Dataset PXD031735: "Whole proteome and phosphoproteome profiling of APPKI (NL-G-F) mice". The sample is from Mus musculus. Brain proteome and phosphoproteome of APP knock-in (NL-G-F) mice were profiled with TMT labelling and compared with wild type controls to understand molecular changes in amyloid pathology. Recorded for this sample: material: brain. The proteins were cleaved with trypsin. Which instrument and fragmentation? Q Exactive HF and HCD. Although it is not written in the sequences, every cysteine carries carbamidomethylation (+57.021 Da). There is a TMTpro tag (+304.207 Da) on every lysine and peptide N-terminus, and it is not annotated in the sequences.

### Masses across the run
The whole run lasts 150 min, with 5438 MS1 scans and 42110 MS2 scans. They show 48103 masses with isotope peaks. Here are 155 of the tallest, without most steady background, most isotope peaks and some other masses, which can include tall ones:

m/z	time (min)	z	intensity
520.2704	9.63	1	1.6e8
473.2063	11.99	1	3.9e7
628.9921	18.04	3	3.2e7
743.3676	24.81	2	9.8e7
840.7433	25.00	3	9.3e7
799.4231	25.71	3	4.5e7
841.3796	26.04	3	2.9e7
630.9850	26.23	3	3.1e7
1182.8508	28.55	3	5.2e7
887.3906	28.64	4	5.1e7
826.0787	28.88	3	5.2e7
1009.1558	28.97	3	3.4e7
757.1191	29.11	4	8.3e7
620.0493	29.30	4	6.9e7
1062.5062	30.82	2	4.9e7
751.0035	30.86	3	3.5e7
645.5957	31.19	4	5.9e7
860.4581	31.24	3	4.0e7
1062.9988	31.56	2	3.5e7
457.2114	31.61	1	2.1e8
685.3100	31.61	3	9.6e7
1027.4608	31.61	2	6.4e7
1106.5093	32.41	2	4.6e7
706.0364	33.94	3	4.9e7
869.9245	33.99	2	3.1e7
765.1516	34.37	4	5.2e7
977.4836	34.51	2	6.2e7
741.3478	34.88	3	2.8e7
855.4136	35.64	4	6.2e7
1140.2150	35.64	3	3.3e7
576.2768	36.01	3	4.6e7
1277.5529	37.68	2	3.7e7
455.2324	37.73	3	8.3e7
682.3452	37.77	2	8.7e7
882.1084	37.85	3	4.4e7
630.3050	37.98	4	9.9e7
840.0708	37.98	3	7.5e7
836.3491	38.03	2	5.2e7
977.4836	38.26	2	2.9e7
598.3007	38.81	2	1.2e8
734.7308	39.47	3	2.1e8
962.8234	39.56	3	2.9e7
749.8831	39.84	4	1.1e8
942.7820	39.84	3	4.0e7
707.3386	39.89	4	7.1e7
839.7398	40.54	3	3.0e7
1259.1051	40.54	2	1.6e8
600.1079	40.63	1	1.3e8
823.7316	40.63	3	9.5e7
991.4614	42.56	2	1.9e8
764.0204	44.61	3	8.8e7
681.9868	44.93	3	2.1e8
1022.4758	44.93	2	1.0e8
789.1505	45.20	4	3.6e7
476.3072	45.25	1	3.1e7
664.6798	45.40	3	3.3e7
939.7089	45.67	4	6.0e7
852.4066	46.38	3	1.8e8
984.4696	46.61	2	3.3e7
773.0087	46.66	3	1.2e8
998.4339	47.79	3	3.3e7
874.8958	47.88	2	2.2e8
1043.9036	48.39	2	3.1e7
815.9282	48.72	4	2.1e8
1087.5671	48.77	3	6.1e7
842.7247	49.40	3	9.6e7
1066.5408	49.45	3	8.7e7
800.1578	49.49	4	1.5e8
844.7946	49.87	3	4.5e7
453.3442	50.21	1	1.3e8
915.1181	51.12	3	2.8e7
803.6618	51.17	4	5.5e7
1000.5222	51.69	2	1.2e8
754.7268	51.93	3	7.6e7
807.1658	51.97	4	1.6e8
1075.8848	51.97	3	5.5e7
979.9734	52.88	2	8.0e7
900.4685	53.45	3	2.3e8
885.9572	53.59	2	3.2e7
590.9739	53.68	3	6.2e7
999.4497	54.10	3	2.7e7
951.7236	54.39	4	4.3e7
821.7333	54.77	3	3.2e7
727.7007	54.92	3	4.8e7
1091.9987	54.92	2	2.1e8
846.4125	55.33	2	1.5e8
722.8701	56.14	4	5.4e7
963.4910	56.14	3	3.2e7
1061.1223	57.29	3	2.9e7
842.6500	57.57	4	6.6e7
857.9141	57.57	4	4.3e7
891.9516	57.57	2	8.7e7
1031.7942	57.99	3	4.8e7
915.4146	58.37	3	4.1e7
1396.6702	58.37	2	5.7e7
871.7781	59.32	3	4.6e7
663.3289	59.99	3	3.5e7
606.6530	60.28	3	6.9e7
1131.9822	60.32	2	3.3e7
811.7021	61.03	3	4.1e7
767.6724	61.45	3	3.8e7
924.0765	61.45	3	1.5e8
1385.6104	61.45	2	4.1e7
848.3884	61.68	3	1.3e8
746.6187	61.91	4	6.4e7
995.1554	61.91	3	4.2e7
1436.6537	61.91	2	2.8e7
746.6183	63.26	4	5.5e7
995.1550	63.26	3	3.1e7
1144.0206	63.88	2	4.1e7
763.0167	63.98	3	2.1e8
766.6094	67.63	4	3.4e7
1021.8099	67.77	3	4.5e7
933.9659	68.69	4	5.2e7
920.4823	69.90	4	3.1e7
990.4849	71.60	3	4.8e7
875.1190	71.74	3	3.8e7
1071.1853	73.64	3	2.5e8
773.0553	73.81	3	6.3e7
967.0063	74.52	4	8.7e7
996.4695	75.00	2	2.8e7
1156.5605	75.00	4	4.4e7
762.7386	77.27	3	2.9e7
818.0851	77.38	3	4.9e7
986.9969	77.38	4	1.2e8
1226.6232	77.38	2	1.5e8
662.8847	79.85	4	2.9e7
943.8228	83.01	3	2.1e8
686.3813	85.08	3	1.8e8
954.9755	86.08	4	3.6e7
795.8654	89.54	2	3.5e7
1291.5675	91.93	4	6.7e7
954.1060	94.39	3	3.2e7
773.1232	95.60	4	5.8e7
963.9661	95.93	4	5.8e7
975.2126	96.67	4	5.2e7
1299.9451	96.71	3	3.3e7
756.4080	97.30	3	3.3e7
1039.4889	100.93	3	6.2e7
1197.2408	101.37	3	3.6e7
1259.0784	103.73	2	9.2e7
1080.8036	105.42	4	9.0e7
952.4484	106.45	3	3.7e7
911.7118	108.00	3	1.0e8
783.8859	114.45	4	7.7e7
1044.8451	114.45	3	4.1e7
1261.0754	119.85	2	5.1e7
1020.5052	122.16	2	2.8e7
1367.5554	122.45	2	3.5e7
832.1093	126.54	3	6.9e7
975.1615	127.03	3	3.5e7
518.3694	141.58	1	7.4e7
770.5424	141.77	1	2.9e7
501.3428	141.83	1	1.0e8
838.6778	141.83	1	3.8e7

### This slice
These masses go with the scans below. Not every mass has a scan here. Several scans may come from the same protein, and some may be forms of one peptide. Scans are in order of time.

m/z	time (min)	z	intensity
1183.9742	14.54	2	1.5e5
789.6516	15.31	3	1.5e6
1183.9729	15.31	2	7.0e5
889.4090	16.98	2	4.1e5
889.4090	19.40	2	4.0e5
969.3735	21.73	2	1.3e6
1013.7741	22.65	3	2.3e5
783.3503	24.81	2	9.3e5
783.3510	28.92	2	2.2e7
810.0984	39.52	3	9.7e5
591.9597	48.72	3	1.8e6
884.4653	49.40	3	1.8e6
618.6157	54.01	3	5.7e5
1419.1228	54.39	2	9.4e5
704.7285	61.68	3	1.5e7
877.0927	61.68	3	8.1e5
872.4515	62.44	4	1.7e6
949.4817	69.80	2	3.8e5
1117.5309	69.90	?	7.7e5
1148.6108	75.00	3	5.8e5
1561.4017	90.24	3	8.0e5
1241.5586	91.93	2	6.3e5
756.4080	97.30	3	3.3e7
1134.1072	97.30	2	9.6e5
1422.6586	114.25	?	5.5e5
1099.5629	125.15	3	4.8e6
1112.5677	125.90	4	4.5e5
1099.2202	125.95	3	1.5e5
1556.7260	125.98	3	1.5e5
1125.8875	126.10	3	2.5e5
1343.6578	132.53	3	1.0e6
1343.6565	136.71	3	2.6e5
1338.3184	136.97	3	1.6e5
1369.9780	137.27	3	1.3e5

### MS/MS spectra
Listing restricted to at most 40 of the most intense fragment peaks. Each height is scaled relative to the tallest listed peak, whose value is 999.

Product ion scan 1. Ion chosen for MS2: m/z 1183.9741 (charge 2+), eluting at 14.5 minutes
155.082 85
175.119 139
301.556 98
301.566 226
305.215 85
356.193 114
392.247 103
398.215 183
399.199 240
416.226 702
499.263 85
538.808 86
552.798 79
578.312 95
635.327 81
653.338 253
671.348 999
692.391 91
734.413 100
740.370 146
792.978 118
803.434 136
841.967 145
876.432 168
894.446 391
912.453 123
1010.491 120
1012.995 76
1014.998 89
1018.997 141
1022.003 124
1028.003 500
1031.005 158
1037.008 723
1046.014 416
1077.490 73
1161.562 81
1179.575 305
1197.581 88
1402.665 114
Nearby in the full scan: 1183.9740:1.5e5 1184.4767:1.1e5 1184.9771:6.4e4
Rank 1: SGERSGYSS(+79.97)PGS(+79.97)PGT(+79.97)PGSR
Conf.: doubtful
Runners-up: SGERS(+79.97)GYSSPGS(+79.97)PGT(+79.97)PGSR [doubtful]; SGERS(+79.97)GYSS(+79.97)PGS(+79.97)PGTPGSR [doubtful]; SGERS(+79.97)GYS(+79.97)S(+79.97)PGSPGTPGSR [doubtful]
Interpreted peaks (top candidate):
175.119: y(1)
416.226: y(4)
392.247: b(1)
578.312: b(3)
734.413: b(4)
398.215: y(4)-H2O
399.199: y(4)-NH3
499.263: y(5)-H3PO4
653.338: y(7)-H3PO4
803.434: b(5)-H2O
1197.581: b(9)-H3PO4
305.215: intact tag

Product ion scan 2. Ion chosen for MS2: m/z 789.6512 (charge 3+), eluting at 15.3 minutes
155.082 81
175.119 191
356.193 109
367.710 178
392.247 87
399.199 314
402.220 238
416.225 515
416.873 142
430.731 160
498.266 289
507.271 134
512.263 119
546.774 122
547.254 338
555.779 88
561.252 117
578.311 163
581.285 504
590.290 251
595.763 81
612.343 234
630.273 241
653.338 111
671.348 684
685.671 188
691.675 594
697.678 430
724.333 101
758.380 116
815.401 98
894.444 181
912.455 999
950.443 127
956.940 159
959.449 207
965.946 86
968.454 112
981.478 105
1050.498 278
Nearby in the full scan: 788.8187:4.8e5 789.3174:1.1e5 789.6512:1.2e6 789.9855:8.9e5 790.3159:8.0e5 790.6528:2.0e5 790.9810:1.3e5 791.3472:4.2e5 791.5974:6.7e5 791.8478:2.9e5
Rank 1: SGERS(+79.97)GYS(+79.97)S(+79.97)PGSPGTPGSR
Conf.: confident
Runners-up: none in contention
Interpreted peaks:
175.119: y(1)
416.225: y(4)
671.348: y(7)
758.380: y(8)
815.401: y(9)
912.455: y(10)
392.247: b(1)
578.311: b(3)
367.710: b(4)^2+
561.252: b(7)^2+
399.199: y(4)-NH3
653.338: y(7)-H2O
894.444: y(10)-H2O
981.478: y(11)-H3PO4
402.220: b(5)-H3PO4^2+
430.731: b(6)-H3PO4^2+
512.263: b(7)-H3PO4^2+
595.763: b(8)-H3PO4^2+
155.082: int(PG)

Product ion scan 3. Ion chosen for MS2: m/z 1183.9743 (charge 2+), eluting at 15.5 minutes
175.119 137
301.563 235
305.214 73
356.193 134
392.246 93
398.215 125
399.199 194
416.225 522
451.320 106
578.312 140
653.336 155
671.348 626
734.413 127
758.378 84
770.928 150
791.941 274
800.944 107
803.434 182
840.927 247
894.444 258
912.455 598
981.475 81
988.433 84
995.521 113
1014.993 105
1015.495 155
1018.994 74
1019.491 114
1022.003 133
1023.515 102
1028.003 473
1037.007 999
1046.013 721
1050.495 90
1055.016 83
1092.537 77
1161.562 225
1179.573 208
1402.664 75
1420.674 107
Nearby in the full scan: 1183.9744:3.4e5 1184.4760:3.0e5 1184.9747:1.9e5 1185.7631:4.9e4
Same neutral mass as scan 2, in a different charge state and at about the same time. Recurring here: scan 2's b(1), b(3), y(1), y(4), y(7), y(8) and y(10).
Rank 1: SGERS(+79.97)GYS(+79.97)S(+79.97)PGSPGTPGSR
Conf.: fairly confident
Runners-up: none in contention
Interpreted peaks:
175.119: y(1)
416.225: y(4)
671.348: y(7)
758.378: y(8)
912.455: y(10)
392.246: b(1)
578.312: b(3)
734.413: b(4)
398.215: y(4)-H2O
399.199: y(4)-NH3
653.336: y(7)-H2O
894.444: y(10)-H2O
981.475: y(11)-H3PO4
803.434: b(5)-H3PO4
1023.515: b(7)-H3PO4
305.214: intact tag

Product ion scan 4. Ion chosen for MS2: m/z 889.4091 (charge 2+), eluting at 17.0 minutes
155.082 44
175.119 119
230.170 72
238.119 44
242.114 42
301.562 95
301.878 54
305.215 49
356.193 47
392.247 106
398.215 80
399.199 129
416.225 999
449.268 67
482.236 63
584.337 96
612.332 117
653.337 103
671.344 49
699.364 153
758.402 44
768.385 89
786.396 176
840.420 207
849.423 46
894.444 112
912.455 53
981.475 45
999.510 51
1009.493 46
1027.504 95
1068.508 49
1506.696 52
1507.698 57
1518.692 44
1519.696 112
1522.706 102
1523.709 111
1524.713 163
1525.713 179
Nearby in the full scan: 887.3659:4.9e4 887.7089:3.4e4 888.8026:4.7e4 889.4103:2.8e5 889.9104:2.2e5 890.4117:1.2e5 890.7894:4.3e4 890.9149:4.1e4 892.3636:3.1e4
Against scan 2, this peptide measures about 589.13 Da lighter. Recurring here: that scan's b(1), y(1) and y(4).
Rank 1: SGYSSPGSPGT(+79.97)PGSR
Conf.: leaning
Runners-up: SGYSSPGS(+79.97)PGTPGSR [doubtful]; SGYSS(+79.97)PGSPGTPGSR [doubtful]
Interpreted peaks (top candidate):
175.119: y(1)
416.225: y(4)
392.247: b(1)
449.268: b(2)
612.332: b(3)
699.364: b(4)
786.396: b(5)
1027.504: b(8)
398.215: y(4)-H2O
399.199: y(4)-NH3
653.337: y(7)-H3PO4
894.444: y(10)-H3PO4
981.475: y(11)-H3PO4
1068.508: y(12)-H3PO4
768.385: b(5)-H2O
1009.493: b(8)-H2O
584.337: a(3)
758.402: a(5)
999.510: a(8)
840.420: p-H3PO4^2+
155.082: int(PG)
242.114: int(SPG)
305.215: intact tag

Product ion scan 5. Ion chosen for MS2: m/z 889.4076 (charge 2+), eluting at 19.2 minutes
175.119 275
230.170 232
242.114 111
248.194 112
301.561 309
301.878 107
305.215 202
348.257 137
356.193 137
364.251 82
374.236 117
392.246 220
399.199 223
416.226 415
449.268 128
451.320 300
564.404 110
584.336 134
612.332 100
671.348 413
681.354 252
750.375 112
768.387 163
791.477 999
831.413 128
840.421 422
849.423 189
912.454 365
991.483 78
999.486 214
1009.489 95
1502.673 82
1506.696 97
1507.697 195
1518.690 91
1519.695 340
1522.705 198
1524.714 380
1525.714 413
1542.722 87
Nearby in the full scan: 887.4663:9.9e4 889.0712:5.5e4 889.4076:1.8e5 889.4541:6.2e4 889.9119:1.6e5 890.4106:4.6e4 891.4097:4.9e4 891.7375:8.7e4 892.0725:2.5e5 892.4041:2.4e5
Compared with scan 2, this peptide measures about 589.13 Da lighter. Shared peaks include scan 2's b(1), y(1), y(4), y(7) and y(10).
Rank 1: SGYS(+79.97)SPGSPGTPGSR
Conf.: fairly confident
Runners-up: none in contention
Interpreted peaks:
175.119: y(1)
416.226: y(4)
671.348: y(7)
912.454: y(10)
999.486: y(11)
392.246: b(1)
449.268: b(2)
612.332: b(3)
399.199: y(4)-NH3
681.354: b(4)-H3PO4
768.387: b(5)-H3PO4
1009.489: b(8)-H3PO4
364.251: a(1)
584.336: a(3)
840.421: p-H3PO4^2+
242.114: int(SPG)
305.215: intact tag

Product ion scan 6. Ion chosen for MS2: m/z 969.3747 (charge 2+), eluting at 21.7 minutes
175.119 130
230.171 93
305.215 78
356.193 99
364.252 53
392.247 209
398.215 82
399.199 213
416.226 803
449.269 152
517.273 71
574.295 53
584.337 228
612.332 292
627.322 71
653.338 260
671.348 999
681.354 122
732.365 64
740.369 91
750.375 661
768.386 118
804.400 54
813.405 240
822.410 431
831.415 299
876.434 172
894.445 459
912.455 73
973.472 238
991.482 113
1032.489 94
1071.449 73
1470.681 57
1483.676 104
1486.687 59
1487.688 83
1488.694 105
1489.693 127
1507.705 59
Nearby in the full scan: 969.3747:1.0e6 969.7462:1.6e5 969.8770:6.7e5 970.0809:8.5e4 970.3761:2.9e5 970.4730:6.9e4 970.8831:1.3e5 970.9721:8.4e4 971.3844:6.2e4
Relative to scan 5, this peptide measures about 159.93 Da heavier. Shared peaks include that scan's b(1), b(2), b(3), y(1), y(4) and y(7).
Rank 1: SGYS(+79.97)S(+79.97)PGS(+79.97)PGTPGSR
Conf.: confident
Runners-up: none in contention
Interpreted peaks:
175.119: y(1)
416.226: y(4)
517.273: y(5)
574.295: y(6)
671.348: y(7)
392.247: b(1)
449.269: b(2)
612.332: b(3)
398.215: y(4)-H2O
399.199: y(4)-NH3
653.338: y(7)-H2O
740.369: y(8)-H3PO4
894.445: y(10)-H3PO4
681.354: b(4)-H3PO4
364.252: a(1)
584.337: a(3)
305.215: intact tag

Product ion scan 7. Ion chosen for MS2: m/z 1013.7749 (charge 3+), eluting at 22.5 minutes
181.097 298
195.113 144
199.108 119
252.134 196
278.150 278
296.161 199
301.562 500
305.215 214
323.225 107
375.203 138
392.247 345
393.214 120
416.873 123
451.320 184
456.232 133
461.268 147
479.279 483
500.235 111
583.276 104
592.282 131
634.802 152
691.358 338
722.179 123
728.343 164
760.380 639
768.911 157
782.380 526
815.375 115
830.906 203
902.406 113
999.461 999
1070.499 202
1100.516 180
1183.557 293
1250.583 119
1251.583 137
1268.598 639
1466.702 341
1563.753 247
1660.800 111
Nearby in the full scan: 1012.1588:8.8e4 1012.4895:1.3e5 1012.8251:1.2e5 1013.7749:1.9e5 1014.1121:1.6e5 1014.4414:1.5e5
Rank 1: SSPDS(+79.97)PENT(+79.97)PPPTPTAPSSGSQHSGR
Conf.: confident
Runners-up: none in contention
Interpreted peaks:
456.232: y(4)
728.343: y(7)
815.375: y(8)
902.406: y(9)
999.461: y(10)
500.235: y(10)^2+
1070.499: y(11)
1268.598: y(13)
634.802: y(13)^2+
1466.702: y(15)
1563.753: y(16)
782.380: y(16)^2+
1660.800: y(17)
830.906: y(17)^2+
392.247: b(1)
479.279: b(2)
691.358: b(4)
1250.583: y(13)-H2O
1251.583: y(13)-NH3
461.268: b(2)-H2O
760.380: b(5)-H3PO4
1100.516: b(8)-H3PO4
181.097: int(PT-H2O)
195.113: int(PP)
199.108: int(PT)
278.150: int(PPT-H2O)
296.161: int(PPT)
393.214: int(PPPT)
305.215: intact tag

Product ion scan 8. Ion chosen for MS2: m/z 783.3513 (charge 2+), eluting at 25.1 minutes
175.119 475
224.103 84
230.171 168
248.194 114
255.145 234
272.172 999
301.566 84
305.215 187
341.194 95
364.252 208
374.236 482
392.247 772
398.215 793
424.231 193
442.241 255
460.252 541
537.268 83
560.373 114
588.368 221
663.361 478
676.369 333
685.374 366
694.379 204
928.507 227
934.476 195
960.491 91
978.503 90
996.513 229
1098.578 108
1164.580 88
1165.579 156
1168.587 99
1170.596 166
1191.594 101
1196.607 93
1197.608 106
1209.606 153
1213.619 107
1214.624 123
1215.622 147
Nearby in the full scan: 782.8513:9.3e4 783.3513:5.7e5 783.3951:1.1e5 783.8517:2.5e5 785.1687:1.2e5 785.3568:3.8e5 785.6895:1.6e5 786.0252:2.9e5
Rank 1: SPVVS(+79.97)GDTS(+79.97)PR
Conf.: fairly confident
Runners-up: none in contention
Interpreted peaks:
175.119: y(1)
272.172: y(2)
392.247: b(1)
588.368: b(3)
255.145: y(2)-NH3
341.194: y(3)-H3PO4
442.241: y(4)-H3PO4
928.507: b(7)-H3PO4
364.252: a(1)
560.373: a(3)
305.215: intact tag

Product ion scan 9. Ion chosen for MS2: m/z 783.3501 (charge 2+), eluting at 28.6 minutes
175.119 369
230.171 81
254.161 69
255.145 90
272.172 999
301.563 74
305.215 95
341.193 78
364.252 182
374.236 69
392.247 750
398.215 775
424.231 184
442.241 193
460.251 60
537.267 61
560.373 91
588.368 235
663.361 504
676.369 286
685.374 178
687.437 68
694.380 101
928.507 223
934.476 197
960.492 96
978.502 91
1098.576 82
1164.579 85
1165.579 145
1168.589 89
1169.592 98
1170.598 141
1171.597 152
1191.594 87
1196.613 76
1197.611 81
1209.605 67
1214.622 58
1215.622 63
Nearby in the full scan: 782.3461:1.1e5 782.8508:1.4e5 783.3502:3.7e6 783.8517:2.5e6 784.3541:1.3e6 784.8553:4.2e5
The same precursor as scan 8, but 3 min later. Shared peaks include scan 8's b(1), b(3), y(1) and y(2).
Rank 1: SPVVS(+79.97)GDTS(+79.97)PR
Conf.: confident
Runners-up: none in contention
Interpreted peaks:
175.119: y(1)
272.172: y(2)
392.247: b(1)
588.368: b(3)
687.437: b(4)
254.161: y(2)-H2O
255.145: y(2)-NH3
341.193: y(3)-H3PO4
442.241: y(4)-H3PO4
928.507: b(7)-H3PO4
364.252: a(1)
560.373: a(3)
305.215: intact tag

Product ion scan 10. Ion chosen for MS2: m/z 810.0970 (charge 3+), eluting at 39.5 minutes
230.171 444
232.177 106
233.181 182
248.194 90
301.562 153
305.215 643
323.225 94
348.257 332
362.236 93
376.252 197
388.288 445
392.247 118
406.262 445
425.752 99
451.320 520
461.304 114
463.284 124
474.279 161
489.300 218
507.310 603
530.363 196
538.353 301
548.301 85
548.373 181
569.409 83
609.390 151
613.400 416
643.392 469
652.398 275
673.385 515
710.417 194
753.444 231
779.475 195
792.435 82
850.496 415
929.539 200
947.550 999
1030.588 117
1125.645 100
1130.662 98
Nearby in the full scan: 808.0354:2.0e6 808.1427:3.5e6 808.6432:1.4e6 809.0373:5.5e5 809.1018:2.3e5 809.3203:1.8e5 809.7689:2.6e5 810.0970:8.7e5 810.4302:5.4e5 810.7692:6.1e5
Rank 1: TTPS(+79.97)PKT(+79.97)PPGSASK
Conf.: confident
Runners-up: none in contention
Interpreted peaks:
451.320: y(1)
538.353: y(2)
609.390: y(3)
753.444: y(5)
850.496: y(6)
425.752: y(6)^2+
947.550: y(7)
474.279: y(7)^2+
406.262: b(1)
507.310: b(2)
929.539: y(7)-H2O
1030.588: y(8)-H3PO4
489.300: b(2)-H2O
673.385: b(4)-H3PO4
530.363: int(PK)
305.215: intact tag

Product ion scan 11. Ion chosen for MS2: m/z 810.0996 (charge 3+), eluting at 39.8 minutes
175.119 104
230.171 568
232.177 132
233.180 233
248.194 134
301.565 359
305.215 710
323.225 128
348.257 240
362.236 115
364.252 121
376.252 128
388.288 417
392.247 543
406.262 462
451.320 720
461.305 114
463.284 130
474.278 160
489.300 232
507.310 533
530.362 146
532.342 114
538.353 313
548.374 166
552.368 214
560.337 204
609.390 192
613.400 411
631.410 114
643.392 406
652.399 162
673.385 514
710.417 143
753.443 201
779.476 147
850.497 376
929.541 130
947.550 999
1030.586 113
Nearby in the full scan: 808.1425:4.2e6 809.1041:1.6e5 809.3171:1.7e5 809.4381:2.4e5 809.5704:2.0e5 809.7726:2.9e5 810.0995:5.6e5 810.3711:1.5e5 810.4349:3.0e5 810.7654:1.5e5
The same precursor as scan 10 and at about the same time. Shared peaks include that scan's b(2), y(1), y(2), y(3), y(5), y(6), y(7) and y(7)^2+.
Rank 1: TTPS(+79.97)PKT(+79.97)PPGSASK
Conf.: confident
Runners-up: none in contention
Interpreted peaks:
451.320: y(1)
538.353: y(2)
609.390: y(3)
753.443: y(5)
850.497: y(6)
947.550: y(7)
474.278: y(7)^2+
406.262: b(1)
507.310: b(2)
929.541: y(7)-H2O
1030.586: y(8)-H3PO4
489.300: b(2)-H2O
673.385: b(4)-H3PO4
530.362: int(PK)
305.215: intact tag

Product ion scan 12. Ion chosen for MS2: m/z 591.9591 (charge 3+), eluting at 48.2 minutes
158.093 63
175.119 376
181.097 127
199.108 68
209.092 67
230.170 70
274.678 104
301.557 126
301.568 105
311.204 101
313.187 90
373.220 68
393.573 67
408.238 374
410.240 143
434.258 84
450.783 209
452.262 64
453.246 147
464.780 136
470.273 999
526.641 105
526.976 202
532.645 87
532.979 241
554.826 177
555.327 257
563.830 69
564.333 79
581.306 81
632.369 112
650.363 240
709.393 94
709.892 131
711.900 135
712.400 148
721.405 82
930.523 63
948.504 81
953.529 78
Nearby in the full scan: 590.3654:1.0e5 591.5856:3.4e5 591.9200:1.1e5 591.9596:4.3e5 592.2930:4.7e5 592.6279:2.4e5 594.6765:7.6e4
Rank 1: SRTPS(+79.97)LPT(+79.97)PPTR
Conf.: fairly confident
Runners-up: SRT(+79.97)PSLPT(+79.97)PPTR [doubtful]
Interpreted peaks (top candidate):
175.119: y(1)
373.220: y(3)
470.273: y(4)
274.678: b(2)^2+
158.093: y(1)-NH3
452.262: y(4)-H2O
453.246: y(4)-NH3
650.363: y(6)-H3PO4
632.369: b(3)-NH3
408.238: b(5)-H3PO4^2+
464.780: b(6)-H3PO4^2+
181.097: int(TP-H2O)
199.108: int(TP)

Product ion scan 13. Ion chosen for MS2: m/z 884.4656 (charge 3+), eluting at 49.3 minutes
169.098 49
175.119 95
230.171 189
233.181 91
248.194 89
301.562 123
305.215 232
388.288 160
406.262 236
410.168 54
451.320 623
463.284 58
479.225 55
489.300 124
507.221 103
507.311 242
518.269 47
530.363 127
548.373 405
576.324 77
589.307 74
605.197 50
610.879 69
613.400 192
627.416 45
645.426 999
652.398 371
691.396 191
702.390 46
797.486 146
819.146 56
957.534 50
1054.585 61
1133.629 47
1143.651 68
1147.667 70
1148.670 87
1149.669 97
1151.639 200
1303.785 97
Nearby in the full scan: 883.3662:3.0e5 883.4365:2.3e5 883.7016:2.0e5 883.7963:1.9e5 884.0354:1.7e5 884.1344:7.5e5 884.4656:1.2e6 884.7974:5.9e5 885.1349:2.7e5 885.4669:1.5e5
Rank 1: TTPSPKT(+79.97)PPGS(+79.97)GEPPK via the M+1 peak
Conf.: confident
Runners-up: none in contention
Interpreted peaks:
451.320: y(1)
548.373: y(2)
645.426: y(3)
406.262: b(1)
507.311: b(2)
691.396: b(4)
610.879: b(6)^2+
530.363: y(2)-H2O
627.416: y(3)-H2O
957.534: y(7)-H3PO4
1054.585: y(8)-H3PO4
1151.639: y(9)-H3PO4
576.324: y(9)-H3PO4^2+
489.300: b(2)-H2O
1303.785: b(7)-H3PO4
652.398: b(7)-H3PO4^2+
605.197: int(PPGS(+79.97)GE)
305.215: intact tag

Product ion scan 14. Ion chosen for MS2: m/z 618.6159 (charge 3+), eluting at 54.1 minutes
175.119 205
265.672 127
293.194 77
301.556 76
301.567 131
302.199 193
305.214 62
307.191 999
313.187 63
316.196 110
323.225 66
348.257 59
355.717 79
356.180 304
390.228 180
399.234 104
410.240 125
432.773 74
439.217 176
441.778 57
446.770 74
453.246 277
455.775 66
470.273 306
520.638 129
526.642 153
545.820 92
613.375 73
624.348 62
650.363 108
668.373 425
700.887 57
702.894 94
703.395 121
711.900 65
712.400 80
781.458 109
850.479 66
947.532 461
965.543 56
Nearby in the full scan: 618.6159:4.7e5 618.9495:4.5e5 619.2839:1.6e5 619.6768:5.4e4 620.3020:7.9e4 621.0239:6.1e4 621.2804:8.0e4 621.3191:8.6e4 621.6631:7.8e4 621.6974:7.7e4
Rank 1: S(+79.97)RT(+79.97)PS(+79.97)LPTPPTR
Conf.: confident
Runners-up: none in contention
Interpreted peaks:
175.119: y(1)
470.273: y(4)
668.373: y(6)
781.458: y(7)
453.246: y(4)-NH3
650.363: y(6)-H2O
850.479: y(8)-H3PO4
947.532: y(9)-H3PO4
265.672: b(2)-H3PO4^2+
356.180: b(3)-H3PO4^2+
305.214: intact tag

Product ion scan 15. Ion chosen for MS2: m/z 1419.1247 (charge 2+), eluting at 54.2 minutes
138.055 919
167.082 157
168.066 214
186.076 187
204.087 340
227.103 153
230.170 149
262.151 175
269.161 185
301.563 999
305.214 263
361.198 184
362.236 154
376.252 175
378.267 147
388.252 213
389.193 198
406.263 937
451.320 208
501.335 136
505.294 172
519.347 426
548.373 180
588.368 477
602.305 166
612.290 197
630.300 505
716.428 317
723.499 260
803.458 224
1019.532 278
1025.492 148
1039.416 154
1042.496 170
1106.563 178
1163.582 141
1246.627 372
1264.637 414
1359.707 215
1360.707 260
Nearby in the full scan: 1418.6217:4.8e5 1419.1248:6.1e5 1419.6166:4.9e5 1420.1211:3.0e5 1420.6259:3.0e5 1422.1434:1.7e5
Rank 1: AERQTRTM(+15.99)DS(+79.97)AQYAEFCESR via the M+1 peak
Conf.: tentative
Runners-up: AERQTRT(+79.97)M(+15.99)DSAQYAEFCESR via the M+1 peak [doubtful]; AERQT(+79.97)RTM(+15.99)DSAQYAEFCESR via the M+1 peak [doubtful]
Interpreted peaks (top candidate):
262.151: y(2)
376.252: b(1)
505.294: b(2)
305.214: intact tag

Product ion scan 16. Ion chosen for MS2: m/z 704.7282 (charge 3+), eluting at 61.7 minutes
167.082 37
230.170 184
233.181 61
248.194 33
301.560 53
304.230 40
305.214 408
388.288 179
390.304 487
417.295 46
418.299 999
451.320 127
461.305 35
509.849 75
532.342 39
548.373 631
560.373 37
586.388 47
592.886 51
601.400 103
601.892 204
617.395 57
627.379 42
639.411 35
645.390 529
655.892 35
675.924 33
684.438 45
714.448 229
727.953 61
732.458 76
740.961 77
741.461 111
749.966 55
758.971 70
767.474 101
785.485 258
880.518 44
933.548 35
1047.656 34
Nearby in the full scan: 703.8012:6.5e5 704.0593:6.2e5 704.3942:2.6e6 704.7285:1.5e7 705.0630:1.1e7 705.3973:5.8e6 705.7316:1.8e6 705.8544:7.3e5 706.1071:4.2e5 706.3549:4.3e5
Rank 1: IPAKTT(+79.97)PS(+79.97)PK
Conf.: fairly confident
Runners-up: none in contention
Interpreted peaks:
451.320: y(1)
548.373: y(2)
418.299: b(1)
586.388: b(3)
509.849: b(4)^2+
560.373: b(5)^2+
617.395: y(3)-H3PO4
714.448: y(4)-H3PO4
601.892: b(6)-H3PO4^2+
390.304: a(1)
601.400: int(PAK)
305.214: intact tag

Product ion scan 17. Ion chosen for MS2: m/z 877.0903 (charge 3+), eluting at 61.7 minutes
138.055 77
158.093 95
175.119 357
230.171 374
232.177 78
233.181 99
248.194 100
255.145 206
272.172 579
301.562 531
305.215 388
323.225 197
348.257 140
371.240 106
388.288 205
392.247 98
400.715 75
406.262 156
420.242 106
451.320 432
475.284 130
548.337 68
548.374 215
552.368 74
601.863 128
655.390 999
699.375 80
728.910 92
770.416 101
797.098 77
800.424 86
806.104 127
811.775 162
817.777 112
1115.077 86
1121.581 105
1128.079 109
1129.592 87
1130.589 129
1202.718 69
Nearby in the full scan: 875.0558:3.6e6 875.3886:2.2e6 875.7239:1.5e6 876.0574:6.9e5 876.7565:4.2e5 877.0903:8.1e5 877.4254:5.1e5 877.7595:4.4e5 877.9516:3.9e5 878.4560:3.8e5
Rank 1: TS(+79.97)QNT(+79.97)VESDKDGNLVPR via the M+1 peak
Conf.: tentative
Runners-up: TS(+79.97)QNTVES(+79.97)DKDGNLVPR via the M+1 peak [doubtful]; TSQNT(+79.97)VES(+79.97)DKDGNLVPR via the M+1 peak [doubtful]
Interpreted peaks (top candidate):
175.119: y(1)
272.172: y(2)
371.240: y(3)
655.390: y(6)
770.416: y(7)
1202.718: y(8)
601.863: y(8)^2+
406.262: b(1)
158.093: y(1)-NH3
255.145: y(2)-NH3
475.284: b(2)-H3PO4
305.215: intact tag

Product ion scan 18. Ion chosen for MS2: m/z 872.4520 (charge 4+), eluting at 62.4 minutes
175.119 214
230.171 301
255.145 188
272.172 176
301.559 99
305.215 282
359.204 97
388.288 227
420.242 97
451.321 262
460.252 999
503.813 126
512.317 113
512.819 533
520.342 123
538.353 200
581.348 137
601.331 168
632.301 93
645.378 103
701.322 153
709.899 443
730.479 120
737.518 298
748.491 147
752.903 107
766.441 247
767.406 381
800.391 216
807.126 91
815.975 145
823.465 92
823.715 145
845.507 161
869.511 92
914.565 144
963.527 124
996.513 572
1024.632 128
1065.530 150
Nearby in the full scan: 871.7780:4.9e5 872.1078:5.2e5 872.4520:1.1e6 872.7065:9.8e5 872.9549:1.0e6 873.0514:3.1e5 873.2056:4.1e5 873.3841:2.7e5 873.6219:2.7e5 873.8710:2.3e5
Rank 1: AKTDHGAEIVYKS(+79.97)PVVS(+79.97)GDTSPR
Conf.: fairly confident
Runners-up: AKTDHGAEIVY(+79.97)KSPVVS(+79.97)GDTSPR [doubtful]
Interpreted peaks (top candidate):
175.119: y(1)
272.172: y(2)
359.204: y(3)
460.252: y(4)
632.301: y(6)
1024.632: b(4)
512.819: b(4)^2+
581.348: b(5)^2+
645.378: b(7)^2+
709.899: b(8)^2+
766.441: b(9)^2+
815.975: b(10)^2+
255.145: y(2)-NH3
701.322: y(7)-H3PO4
800.391: y(8)-H3PO4
996.513: y(10)-H3PO4
503.813: b(4)-H2O^2+
305.215: intact tag

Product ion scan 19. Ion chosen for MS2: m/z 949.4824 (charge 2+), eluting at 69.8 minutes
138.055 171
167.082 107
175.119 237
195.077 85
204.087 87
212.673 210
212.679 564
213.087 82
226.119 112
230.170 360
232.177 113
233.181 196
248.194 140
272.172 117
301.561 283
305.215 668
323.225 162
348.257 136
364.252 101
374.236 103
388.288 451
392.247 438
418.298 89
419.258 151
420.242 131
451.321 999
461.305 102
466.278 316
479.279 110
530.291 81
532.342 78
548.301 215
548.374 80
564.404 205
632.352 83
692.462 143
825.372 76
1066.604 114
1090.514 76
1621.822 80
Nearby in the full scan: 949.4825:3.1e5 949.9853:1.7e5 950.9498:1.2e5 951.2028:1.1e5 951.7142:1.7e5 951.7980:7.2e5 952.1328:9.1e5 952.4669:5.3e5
Rank 1: SSS(+79.97)WGSTEQLK
Conf.: confident
Runners-up: none in contention
Interpreted peaks:
451.321: y(1)
564.404: y(2)
692.462: y(3)
1066.604: y(7)
392.247: b(1)
479.279: b(2)
548.301: b(3)-H3PO4
364.252: a(1)
305.215: intact tag

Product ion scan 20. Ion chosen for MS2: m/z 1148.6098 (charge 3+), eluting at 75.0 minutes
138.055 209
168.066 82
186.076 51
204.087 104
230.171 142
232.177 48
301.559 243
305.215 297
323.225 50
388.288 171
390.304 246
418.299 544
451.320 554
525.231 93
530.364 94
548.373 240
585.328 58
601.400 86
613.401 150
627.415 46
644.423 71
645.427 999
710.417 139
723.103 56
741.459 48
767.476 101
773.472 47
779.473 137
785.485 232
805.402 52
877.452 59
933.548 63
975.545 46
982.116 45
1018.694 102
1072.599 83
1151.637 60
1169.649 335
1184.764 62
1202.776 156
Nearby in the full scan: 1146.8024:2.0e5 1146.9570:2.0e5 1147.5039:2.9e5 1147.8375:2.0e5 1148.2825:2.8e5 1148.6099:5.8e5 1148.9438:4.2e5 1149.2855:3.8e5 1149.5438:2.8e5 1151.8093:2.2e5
Compared with scan 16, the neutral mass is about 1331.64 Da heavier. Shared peaks include that scan's b(1), y(1) and y(2).
Rank 1: IPAKTT(+79.97)PS(+79.97)PKT(+79.97)PPGSGEPPK
Conf.: leaning
Runners-up: IPAKT(+79.97)TPS(+79.97)PKT(+79.97)PPGSGEPPK [doubtful]
Interpreted peaks (top candidate):
451.320: y(1)
548.373: y(2)
645.427: y(3)
975.545: y(7)
1072.599: y(8)
1169.649: y(9)
585.328: y(9)^2+
418.299: b(1)
1018.694: b(4)
530.364: y(2)-H2O
627.415: y(3)-H2O
1151.637: y(9)-H2O
1202.776: b(6)-H3PO4
390.304: a(1)
525.231: int(PPGSGE)
601.400: int(PAK)
305.215: intact tag

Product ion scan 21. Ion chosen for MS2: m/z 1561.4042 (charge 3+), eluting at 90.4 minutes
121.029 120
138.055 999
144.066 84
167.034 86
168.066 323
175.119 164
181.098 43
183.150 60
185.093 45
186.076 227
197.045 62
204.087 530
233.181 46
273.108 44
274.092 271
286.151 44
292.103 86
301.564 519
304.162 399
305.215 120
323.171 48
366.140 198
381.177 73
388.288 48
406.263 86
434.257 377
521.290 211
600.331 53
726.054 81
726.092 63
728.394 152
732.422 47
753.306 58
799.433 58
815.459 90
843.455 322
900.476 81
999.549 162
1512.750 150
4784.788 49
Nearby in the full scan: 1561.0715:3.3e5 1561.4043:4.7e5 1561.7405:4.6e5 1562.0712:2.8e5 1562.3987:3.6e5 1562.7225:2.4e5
Rank 1: ESPPQPPADDGAEEPGSETSDAKST(+79.97)PTAEDVTAPLVDER via the M+1 peak
Conf.: tentative
Runners-up: ESPPQPPADDGAEEPGSETS(+79.97)DAKSTPTAEDVTAPLVDER via the M+1 peak [doubtful]; ESPPQPPADDGAEEPGSETSDAKS(+79.97)TPTAEDVTAPLVDER via the M+1 peak [doubtful]; ESPPQPPADDGAEEPGS(+79.97)ETSDAKSTPTAEDVTAPLVDER via the M+1 peak [doubtful]
Interpreted peaks (top candidate):
175.119: y(1)
304.162: y(2)
728.394: y(6)
799.433: y(7)
900.476: y(8)
999.549: y(9)
1512.750: y(14)
434.257: b(1)
521.290: b(2)
843.455: b(5)
286.151: y(2)-H2O
600.331: b(3)-H2O
406.263: a(1)
815.459: a(5)
323.171: int(PPQ)
381.177: int(PPAD)
305.215: intact tag

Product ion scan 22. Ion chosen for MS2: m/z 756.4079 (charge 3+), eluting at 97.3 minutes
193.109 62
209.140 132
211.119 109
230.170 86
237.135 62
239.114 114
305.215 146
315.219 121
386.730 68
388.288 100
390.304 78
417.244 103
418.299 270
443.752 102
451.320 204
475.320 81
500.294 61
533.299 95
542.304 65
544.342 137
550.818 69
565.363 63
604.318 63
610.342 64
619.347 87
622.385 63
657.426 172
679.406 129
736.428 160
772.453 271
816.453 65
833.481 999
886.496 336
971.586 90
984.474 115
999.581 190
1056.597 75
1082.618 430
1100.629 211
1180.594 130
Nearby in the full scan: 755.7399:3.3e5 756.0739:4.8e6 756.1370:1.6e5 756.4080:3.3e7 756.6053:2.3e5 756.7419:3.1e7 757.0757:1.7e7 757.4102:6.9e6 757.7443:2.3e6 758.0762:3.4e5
Rank 1: IGS(+79.97)LDNITHVPGGGNK
Conf.: confident
Runners-up: none in contention
Interpreted peaks:
451.320: y(1)
565.363: y(2)
622.385: y(3)
679.406: y(4)
736.428: y(5)
833.481: y(6)
417.244: y(6)^2+
418.299: b(1)
475.320: b(2)
984.474: b(6)
816.453: y(6)-NH3
544.342: b(3)-H3PO4
657.426: b(4)-H3PO4
772.453: b(5)-H3PO4
886.496: b(6)-H3PO4
999.581: b(7)-H3PO4
1100.629: b(8)-H3PO4
1180.594: b(8)-H2O
619.347: b(9)-H3PO4^2+
390.304: a(1)
209.140: int(HV-CO)
211.119: int(TH-CO)
237.135: int(HV)
239.114: int(TH)
305.215: intact tag

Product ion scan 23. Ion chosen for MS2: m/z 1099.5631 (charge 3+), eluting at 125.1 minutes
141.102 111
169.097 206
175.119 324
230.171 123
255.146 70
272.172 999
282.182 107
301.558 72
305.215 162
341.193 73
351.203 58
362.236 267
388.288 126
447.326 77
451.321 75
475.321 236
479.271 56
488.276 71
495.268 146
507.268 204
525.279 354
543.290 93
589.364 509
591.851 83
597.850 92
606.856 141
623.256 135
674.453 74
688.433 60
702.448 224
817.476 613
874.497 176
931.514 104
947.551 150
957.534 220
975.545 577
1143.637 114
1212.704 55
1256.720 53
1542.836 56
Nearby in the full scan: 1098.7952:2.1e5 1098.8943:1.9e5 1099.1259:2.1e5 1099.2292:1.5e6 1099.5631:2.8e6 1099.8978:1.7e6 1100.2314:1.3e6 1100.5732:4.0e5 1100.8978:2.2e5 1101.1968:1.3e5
Rank 1: GLNLDGTPALSTLGGFS(+79.97)PASKPSS(+79.97)PR via the M+1 peak
Conf.: leaning
Runners-up: GLNLDGTPALS(+79.97)TLGGFSPASKPSS(+79.97)PR via the M+1 peak [doubtful]; GLNLDGTPALST(+79.97)LGGFSPASKPSS(+79.97)PR via the M+1 peak [doubtful]
Interpreted peaks (top candidate):
175.119: y(1)
272.172: y(2)
623.256: y(5)
362.236: b(1)
475.321: b(2)
589.364: b(3)
702.448: b(4)
817.476: b(5)
874.497: b(6)
975.545: b(7)
1143.637: b(9)
1256.720: b(10)
255.146: y(2)-NH3
341.193: y(3)-H3PO4
525.279: y(5)-H3PO4
1212.704: y(9)-H3PO4
606.856: y(9)-H3PO4^2+
957.534: b(7)-H2O
447.326: a(2)
674.453: a(4)
947.551: a(7)
141.102: int(PA-CO)
169.097: int(PA)
282.182: int(PAL)
688.433: int(PASK)
305.215: intact tag

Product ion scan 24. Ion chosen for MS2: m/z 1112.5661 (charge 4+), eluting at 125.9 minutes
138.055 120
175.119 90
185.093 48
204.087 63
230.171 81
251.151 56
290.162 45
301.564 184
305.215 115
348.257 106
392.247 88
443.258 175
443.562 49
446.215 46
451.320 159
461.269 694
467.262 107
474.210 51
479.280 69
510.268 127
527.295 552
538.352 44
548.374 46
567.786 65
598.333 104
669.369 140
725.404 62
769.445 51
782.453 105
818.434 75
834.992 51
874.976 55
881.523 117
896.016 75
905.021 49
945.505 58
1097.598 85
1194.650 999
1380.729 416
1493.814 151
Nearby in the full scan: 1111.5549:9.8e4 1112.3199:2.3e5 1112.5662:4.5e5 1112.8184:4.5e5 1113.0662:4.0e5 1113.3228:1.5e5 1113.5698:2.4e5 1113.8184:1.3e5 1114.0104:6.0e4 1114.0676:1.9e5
Rank 1: SS(+79.97)PPRPQPPPPLLGTVSS(+79.97)PSSSPTHLWPSEVIAAPPSAR via the M+1 peak
Conf.: doubtful
Runners-up: SS(+79.97)PPRPQPPPPLLGTVSSPSSS(+79.97)PTHLWPSEVIAAPPSAR via the M+1 peak [doubtful]; SS(+79.97)PPRPQPPPPLLGTVSSPSS(+79.97)SPTHLWPSEVIAAPPSAR via the M+1 peak [doubtful]; SS(+79.97)PPRPQPPPPLLGTVSSPS(+79.97)SSPTHLWPSEVIAAPPSAR via the M+1 peak [doubtful]
Interpreted peaks (top candidate):
175.119: y(1)
527.295: y(5)
598.333: y(6)
669.369: y(7)
782.453: y(8)
881.523: y(9)
1097.598: y(11)
1194.650: y(12)
1380.729: y(13)
1493.814: y(14)
392.247: b(1)
567.786: b(7)^2+
818.434: b(12)^2+
874.976: b(13)^2+
510.268: y(5)-NH3
461.269: b(2)-H3PO4
769.445: b(12)-H3PO4^2+
905.021: b(15)-H3PO4^2+
945.505: b(15)-NH3^2+
185.093: int(PS)
251.151: int(HL)
305.215: intact tag

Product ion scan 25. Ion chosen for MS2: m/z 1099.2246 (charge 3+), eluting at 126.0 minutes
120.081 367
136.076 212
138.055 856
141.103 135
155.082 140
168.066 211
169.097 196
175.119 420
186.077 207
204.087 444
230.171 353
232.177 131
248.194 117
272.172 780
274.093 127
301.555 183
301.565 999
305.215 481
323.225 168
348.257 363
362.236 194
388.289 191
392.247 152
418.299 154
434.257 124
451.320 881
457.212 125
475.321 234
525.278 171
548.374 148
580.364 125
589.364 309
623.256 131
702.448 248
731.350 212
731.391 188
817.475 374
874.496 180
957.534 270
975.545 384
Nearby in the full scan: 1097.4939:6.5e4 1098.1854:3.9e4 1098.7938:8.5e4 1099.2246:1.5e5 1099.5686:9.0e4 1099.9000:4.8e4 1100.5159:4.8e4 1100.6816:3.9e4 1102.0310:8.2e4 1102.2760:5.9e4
Rank 1: GLNLDGTPALSTLGGFS(+79.97)PASKPSS(+79.97)PR
Conf.: doubtful
Runners-up: GLNLDGTPALS(+79.97)TLGGFSPASKPSS(+79.97)PR [doubtful]; GLNLDGTPALSTLGGFSPAS(+79.97)KPSS(+79.97)PR [doubtful]; GLNLDGTPALST(+79.97)LGGFSPASKPSS(+79.97)PR [doubtful]
Interpreted peaks (top candidate):
175.119: y(1)
272.172: y(2)
623.256: y(5)
362.236: b(1)
475.321: b(2)
589.364: b(3)
702.448: b(4)
817.475: b(5)
874.496: b(6)
975.545: b(7)
525.278: y(5)-H3PO4
957.534: b(7)-H2O
120.081: immonium F
305.215: intact tag

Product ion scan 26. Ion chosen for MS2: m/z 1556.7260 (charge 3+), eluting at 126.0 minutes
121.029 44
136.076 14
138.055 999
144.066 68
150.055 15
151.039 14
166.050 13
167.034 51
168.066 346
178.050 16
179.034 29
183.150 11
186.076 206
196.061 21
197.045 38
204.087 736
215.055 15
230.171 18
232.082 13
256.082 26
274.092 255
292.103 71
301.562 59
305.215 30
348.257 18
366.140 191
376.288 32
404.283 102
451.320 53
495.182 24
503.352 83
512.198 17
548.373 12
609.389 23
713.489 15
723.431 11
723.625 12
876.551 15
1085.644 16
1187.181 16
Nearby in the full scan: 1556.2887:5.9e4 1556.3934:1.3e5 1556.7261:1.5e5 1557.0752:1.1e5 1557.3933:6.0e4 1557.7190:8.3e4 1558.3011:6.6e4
Rank 1: unknown

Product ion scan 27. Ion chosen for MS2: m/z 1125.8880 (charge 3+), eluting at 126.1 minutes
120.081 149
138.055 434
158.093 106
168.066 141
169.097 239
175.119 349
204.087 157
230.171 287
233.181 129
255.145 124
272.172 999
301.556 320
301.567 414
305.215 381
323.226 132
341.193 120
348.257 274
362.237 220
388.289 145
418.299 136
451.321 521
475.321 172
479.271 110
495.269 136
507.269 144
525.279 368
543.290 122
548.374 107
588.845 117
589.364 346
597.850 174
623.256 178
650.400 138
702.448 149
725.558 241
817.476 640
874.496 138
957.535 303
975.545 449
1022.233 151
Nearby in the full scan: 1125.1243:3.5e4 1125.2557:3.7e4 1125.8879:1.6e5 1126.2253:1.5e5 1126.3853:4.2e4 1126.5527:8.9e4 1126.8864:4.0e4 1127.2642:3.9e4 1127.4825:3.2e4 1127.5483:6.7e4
Rank 1: GLNLDGTPALS(+79.97)TLGGFS(+79.97)PASKPSS(+79.97)PR
Conf.: doubtful
Runners-up: GLNLDGT(+79.97)PALSTLGGFS(+79.97)PASKPSS(+79.97)PR [doubtful]; GLNLDGTPALSTLGGFS(+79.97)PAS(+79.97)KPSS(+79.97)PR [doubtful]; GLNLDGTPALST(+79.97)LGGFS(+79.97)PASKPSS(+79.97)PR [doubtful]
Interpreted peaks (top candidate):
175.119: y(1)
272.172: y(2)
623.256: y(5)
362.237: b(1)
475.321: b(2)
589.364: b(3)
702.448: b(4)
817.476: b(5)
874.496: b(6)
975.545: b(7)
158.093: y(1)-NH3
255.145: y(2)-NH3
341.193: y(3)-H3PO4
525.279: y(5)-H3PO4
957.535: b(7)-H2O
169.097: int(PA)
120.081: immonium F
305.215: intact tag

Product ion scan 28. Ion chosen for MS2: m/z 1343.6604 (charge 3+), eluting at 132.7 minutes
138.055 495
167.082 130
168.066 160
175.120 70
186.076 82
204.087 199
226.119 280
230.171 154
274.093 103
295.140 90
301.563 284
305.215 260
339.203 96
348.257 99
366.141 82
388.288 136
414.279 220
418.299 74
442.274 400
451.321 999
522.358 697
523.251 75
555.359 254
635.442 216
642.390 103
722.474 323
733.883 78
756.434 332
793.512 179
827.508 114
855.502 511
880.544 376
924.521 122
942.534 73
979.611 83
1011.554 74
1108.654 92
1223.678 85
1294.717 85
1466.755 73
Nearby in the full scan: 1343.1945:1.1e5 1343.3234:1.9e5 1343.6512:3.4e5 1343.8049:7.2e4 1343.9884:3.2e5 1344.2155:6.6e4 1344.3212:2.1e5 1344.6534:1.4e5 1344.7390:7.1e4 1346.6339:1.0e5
Rank 1: HLSNVSST(+79.97)GSIDM(+15.99)VDS(+79.97)PQLATLADEVSASLAK via the M+1 peak
Conf.: doubtful
Runners-up: HLSNVSS(+79.97)TGSIDM(+15.99)VDS(+79.97)PQLATLADEVSASLAK via the M+1 peak [doubtful]; HLSNVSSTGS(+79.97)IDM(+15.99)VDS(+79.97)PQLATLADEVSASLAK via the M+1 peak [doubtful]; HLSNVSSTGSIDM(+15.99)VDS(+79.97)PQLAT(+79.97)LADEVSASLAK via the M+1 peak [doubtful]
Interpreted peaks (top candidate):
451.321: y(1)
522.358: y(2)
635.442: y(3)
722.474: y(4)
793.512: y(5)
880.544: y(6)
979.611: y(7)
1108.654: y(8)
1223.678: y(9)
1294.717: y(10)
442.274: b(1)
555.359: b(2)
642.390: b(3)
756.434: b(4)
855.502: b(5)
942.534: b(6)
924.521: b(6)-H2O
1011.554: b(7)-H2O
414.279: a(1)
827.508: a(5)
226.119: int(PQ)
339.203: int(PQL)
305.215: intact tag

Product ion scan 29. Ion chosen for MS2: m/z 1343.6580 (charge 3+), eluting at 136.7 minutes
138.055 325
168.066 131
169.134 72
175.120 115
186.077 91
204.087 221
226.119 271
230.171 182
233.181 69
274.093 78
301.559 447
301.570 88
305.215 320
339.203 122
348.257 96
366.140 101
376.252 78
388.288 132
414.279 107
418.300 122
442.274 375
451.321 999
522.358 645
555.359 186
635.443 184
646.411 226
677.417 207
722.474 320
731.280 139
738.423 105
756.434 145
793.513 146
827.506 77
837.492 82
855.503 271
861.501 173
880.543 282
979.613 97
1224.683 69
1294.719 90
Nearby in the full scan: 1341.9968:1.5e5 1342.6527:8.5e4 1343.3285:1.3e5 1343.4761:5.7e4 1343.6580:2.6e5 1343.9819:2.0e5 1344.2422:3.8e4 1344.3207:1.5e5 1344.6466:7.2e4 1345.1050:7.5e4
Rank 1: HLSNVS(+79.97)STGSIDM(+15.99)VDS(+79.97)PQLATLADEVSASLAK via the M+1 peak
Conf.: doubtful
Runners-up: HLSNVSS(+79.97)TGSIDM(+15.99)VDS(+79.97)PQLATLADEVSASLAK via the M+1 peak [doubtful]; HLSNVSSTGS(+79.97)IDM(+15.99)VDS(+79.97)PQLATLADEVSASLAK via the M+1 peak [doubtful]; HLSNVSST(+79.97)GSIDM(+15.99)VDS(+79.97)PQLATLADEVSASLAK via the M+1 peak [doubtful]
Interpreted peaks (top candidate):
451.321: y(1)
522.358: y(2)
635.443: y(3)
722.474: y(4)
793.513: y(5)
880.543: y(6)
979.613: y(7)
1294.719: y(10)
442.274: b(1)
555.359: b(2)
756.434: b(4)
855.503: b(5)
738.423: b(4)-H2O
837.492: b(5)-H2O
414.279: a(1)
827.506: a(5)
226.119: int(PQ)
339.203: int(PQL)
305.215: intact tag

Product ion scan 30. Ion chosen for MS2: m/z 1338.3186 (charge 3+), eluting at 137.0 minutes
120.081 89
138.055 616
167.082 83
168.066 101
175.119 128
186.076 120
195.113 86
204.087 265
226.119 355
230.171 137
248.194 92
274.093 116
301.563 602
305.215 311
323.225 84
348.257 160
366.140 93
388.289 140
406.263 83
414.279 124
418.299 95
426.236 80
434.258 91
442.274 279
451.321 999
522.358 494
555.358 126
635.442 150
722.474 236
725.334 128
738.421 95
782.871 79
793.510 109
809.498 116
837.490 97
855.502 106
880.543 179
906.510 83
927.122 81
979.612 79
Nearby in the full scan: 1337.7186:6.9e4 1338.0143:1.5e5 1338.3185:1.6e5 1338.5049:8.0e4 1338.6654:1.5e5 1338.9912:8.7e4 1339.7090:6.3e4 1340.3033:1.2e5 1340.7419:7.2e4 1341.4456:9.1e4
Rank 1: HLSNVS(+79.97)STGS(+79.97)IDMVDSPQLATLADEVSASLAK via the M+1 peak
Conf.: doubtful
Runners-up: HLSNVS(+79.97)S(+79.97)TGSIDMVDSPQLATLADEVSASLAK via the M+1 peak [doubtful]; HLSNVSS(+79.97)TGS(+79.97)IDMVDSPQLATLADEVSASLAK via the M+1 peak [doubtful]; HLSNVS(+79.97)ST(+79.97)GSIDMVDSPQLATLADEVSASLAK via the M+1 peak [doubtful]
Interpreted peaks (top candidate):
451.321: y(1)
522.358: y(2)
635.442: y(3)
722.474: y(4)
793.510: y(5)
880.543: y(6)
979.612: y(7)
442.274: b(1)
555.358: b(2)
855.502: b(5)
738.421: b(4)-H2O
837.490: b(5)-H2O
782.871: b(12)-H3PO4^2+
414.279: a(1)
226.119: int(PQ)
426.236: int(SPQL)
305.215: intact tag

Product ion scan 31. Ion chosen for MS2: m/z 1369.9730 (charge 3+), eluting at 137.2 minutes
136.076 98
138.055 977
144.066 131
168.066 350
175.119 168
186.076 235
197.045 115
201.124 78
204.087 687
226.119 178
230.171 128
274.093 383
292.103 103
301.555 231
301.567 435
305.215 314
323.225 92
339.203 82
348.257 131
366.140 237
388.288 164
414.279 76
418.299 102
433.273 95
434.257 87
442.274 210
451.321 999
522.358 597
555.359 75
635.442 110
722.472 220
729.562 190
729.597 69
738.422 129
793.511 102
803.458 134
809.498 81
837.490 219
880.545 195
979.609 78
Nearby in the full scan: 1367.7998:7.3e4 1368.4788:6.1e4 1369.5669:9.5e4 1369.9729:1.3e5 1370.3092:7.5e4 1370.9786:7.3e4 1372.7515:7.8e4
Rank 1: HLS(+79.97)NVS(+79.97)STGSIDM(+15.99)VDS(+79.97)PQLATLADEVSASLAK
Conf.: doubtful
Runners-up: HLS(+79.97)NVSS(+79.97)TGSIDM(+15.99)VDS(+79.97)PQLATLADEVSASLAK [doubtful]; HLS(+79.97)NVSSTGSIDM(+15.99)VDS(+79.97)PQLAT(+79.97)LADEVSASLAK [doubtful]; HLS(+79.97)NVSSTGS(+79.97)IDM(+15.99)VDS(+79.97)PQLATLADEVSASLAK [doubtful]
Interpreted peaks (top candidate):
451.321: y(1)
522.358: y(2)
635.442: y(3)
722.472: y(4)
793.511: y(5)
880.545: y(6)
979.609: y(7)
442.274: b(1)
555.359: b(2)
738.422: b(4)-H3PO4
837.490: b(5)-H3PO4
414.279: a(1)
339.203: int(PQL)
305.215: intact tag

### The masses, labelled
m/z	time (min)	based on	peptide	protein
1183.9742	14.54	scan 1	SGERSGYSS(+79.97)PGS(+79.97)PGT(+79.97)PGSR (only a guess)	Mapt, if the peptide is right
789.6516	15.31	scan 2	SGERS(+79.97)GYS(+79.97)S(+79.97)PGSPGTPGSR	Mapt
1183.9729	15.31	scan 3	SGERS(+79.97)GYS(+79.97)S(+79.97)PGSPGTPGSR	Mapt
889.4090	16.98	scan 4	SGYSSPGSPGT(+79.97)PGSR (site uncertain)	Mapt
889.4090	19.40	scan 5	SGYS(+79.97)SPGSPGTPGSR	Mapt
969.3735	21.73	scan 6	SGYS(+79.97)S(+79.97)PGS(+79.97)PGTPGSR	Mapt
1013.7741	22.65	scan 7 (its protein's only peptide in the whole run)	SSPDS(+79.97)PENT(+79.97)PPPTPTAPSSGSQHSGR	Supt3 (rests on one peptide)
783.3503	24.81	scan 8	SPVVS(+79.97)GDTS(+79.97)PR	Mapt
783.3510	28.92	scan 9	SPVVS(+79.97)GDTS(+79.97)PR	Mapt
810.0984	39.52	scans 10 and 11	TTPS(+79.97)PKT(+79.97)PPGSASK	a variant or close relative of Mapt
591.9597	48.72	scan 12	SRTPS(+79.97)LPT(+79.97)PPTR (site uncertain)	Mapt
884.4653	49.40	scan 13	TTPSPKT(+79.97)PPGS(+79.97)GEPPK via the M+1 peak	Mapt
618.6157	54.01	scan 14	S(+79.97)RT(+79.97)PS(+79.97)LPTPPTR	Mapt
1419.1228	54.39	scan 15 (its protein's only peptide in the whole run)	AERQTRTM(+15.99)DS(+79.97)AQYAEFCESR via the M+1 peak (only a guess)	Supt3, if the peptide is right (rests on one peptide)
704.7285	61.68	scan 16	IPAKTT(+79.97)PS(+79.97)PK	Mapt
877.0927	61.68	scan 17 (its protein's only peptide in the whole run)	TS(+79.97)QNT(+79.97)VESDKDGNLVPR via the M+1 peak (site uncertain)	Kalrn (or a close relative) (rests on one peptide)
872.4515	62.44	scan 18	AKTDHGAEIVYKS(+79.97)PVVS(+79.97)GDTSPR (site uncertain)	Mapt
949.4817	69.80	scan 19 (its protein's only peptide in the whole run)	SSS(+79.97)WGSTEQLK	Fam117b (rests on one peptide)
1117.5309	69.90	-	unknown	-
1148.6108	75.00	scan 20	IPAKTT(+79.97)PS(+79.97)PKT(+79.97)PPGSGEPPK (site uncertain)	Mapt
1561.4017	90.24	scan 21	ESPPQPPADDGAEEPGSETSDAKST(+79.97)PTAEDVTAPLVDER via the M+1 peak (only a guess)	Mapt, if the peptide is right
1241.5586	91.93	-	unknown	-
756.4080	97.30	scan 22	IGS(+79.97)LDNITHVPGGGNK	Mapt
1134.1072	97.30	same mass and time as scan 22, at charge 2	IGS(+79.97)LDNITHVPGGGNK	Mapt
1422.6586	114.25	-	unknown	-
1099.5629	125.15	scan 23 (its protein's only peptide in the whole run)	GLNLDGTPALSTLGGFS(+79.97)PASKPSS(+79.97)PR via the M+1 peak (site uncertain)	Ccnl1 (rests on one peptide)
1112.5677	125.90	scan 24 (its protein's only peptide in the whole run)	SS(+79.97)PPRPQPPPPLLGTVSS(+79.97)PSSSPTHLWPSEVIAAPPSAR via the M+1 peak (only a guess)	Fam117b, if the peptide is right (rests on one peptide)
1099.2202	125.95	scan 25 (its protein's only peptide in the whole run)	GLNLDGTPALSTLGGFS(+79.97)PASKPSS(+79.97)PR (only a guess)	Ccnl1, if the peptide is right (rests on one peptide)
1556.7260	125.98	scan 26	unknown	-
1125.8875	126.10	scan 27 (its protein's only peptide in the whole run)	GLNLDGTPALS(+79.97)TLGGFS(+79.97)PASKPSS(+79.97)PR (only a guess)	Ccnl1, if the peptide is right (rests on one peptide)
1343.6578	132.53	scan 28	HLSNVSST(+79.97)GSIDM(+15.99)VDS(+79.97)PQLATLADEVSASLAK via the M+1 peak (only a guess)	Mapt, if the peptide is right
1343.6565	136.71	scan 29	HLSNVS(+79.97)STGSIDM(+15.99)VDS(+79.97)PQLATLADEVSASLAK via the M+1 peak (only a guess)	Mapt, if the peptide is right
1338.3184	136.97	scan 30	HLSNVS(+79.97)STGS(+79.97)IDMVDSPQLATLADEVSASLAK via the M+1 peak (only a guess)	Mapt, if the peptide is right
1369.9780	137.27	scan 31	HLS(+79.97)NVS(+79.97)STGSIDM(+15.99)VDS(+79.97)PQLATLADEVSASLAK (only a guess)	Mapt, if the peptide is right

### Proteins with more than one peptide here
- Scans 2, 3, 4, 5, 6, 8, 9, 10, 11, 12, 13, 14, 16, 18, 20 and 22: 10 peptides of Microtubule-associated protein tau (Mapt, P10637) or of its close relatives. Scans 1, 21, 28, 29, 30 and 31 may belong here too.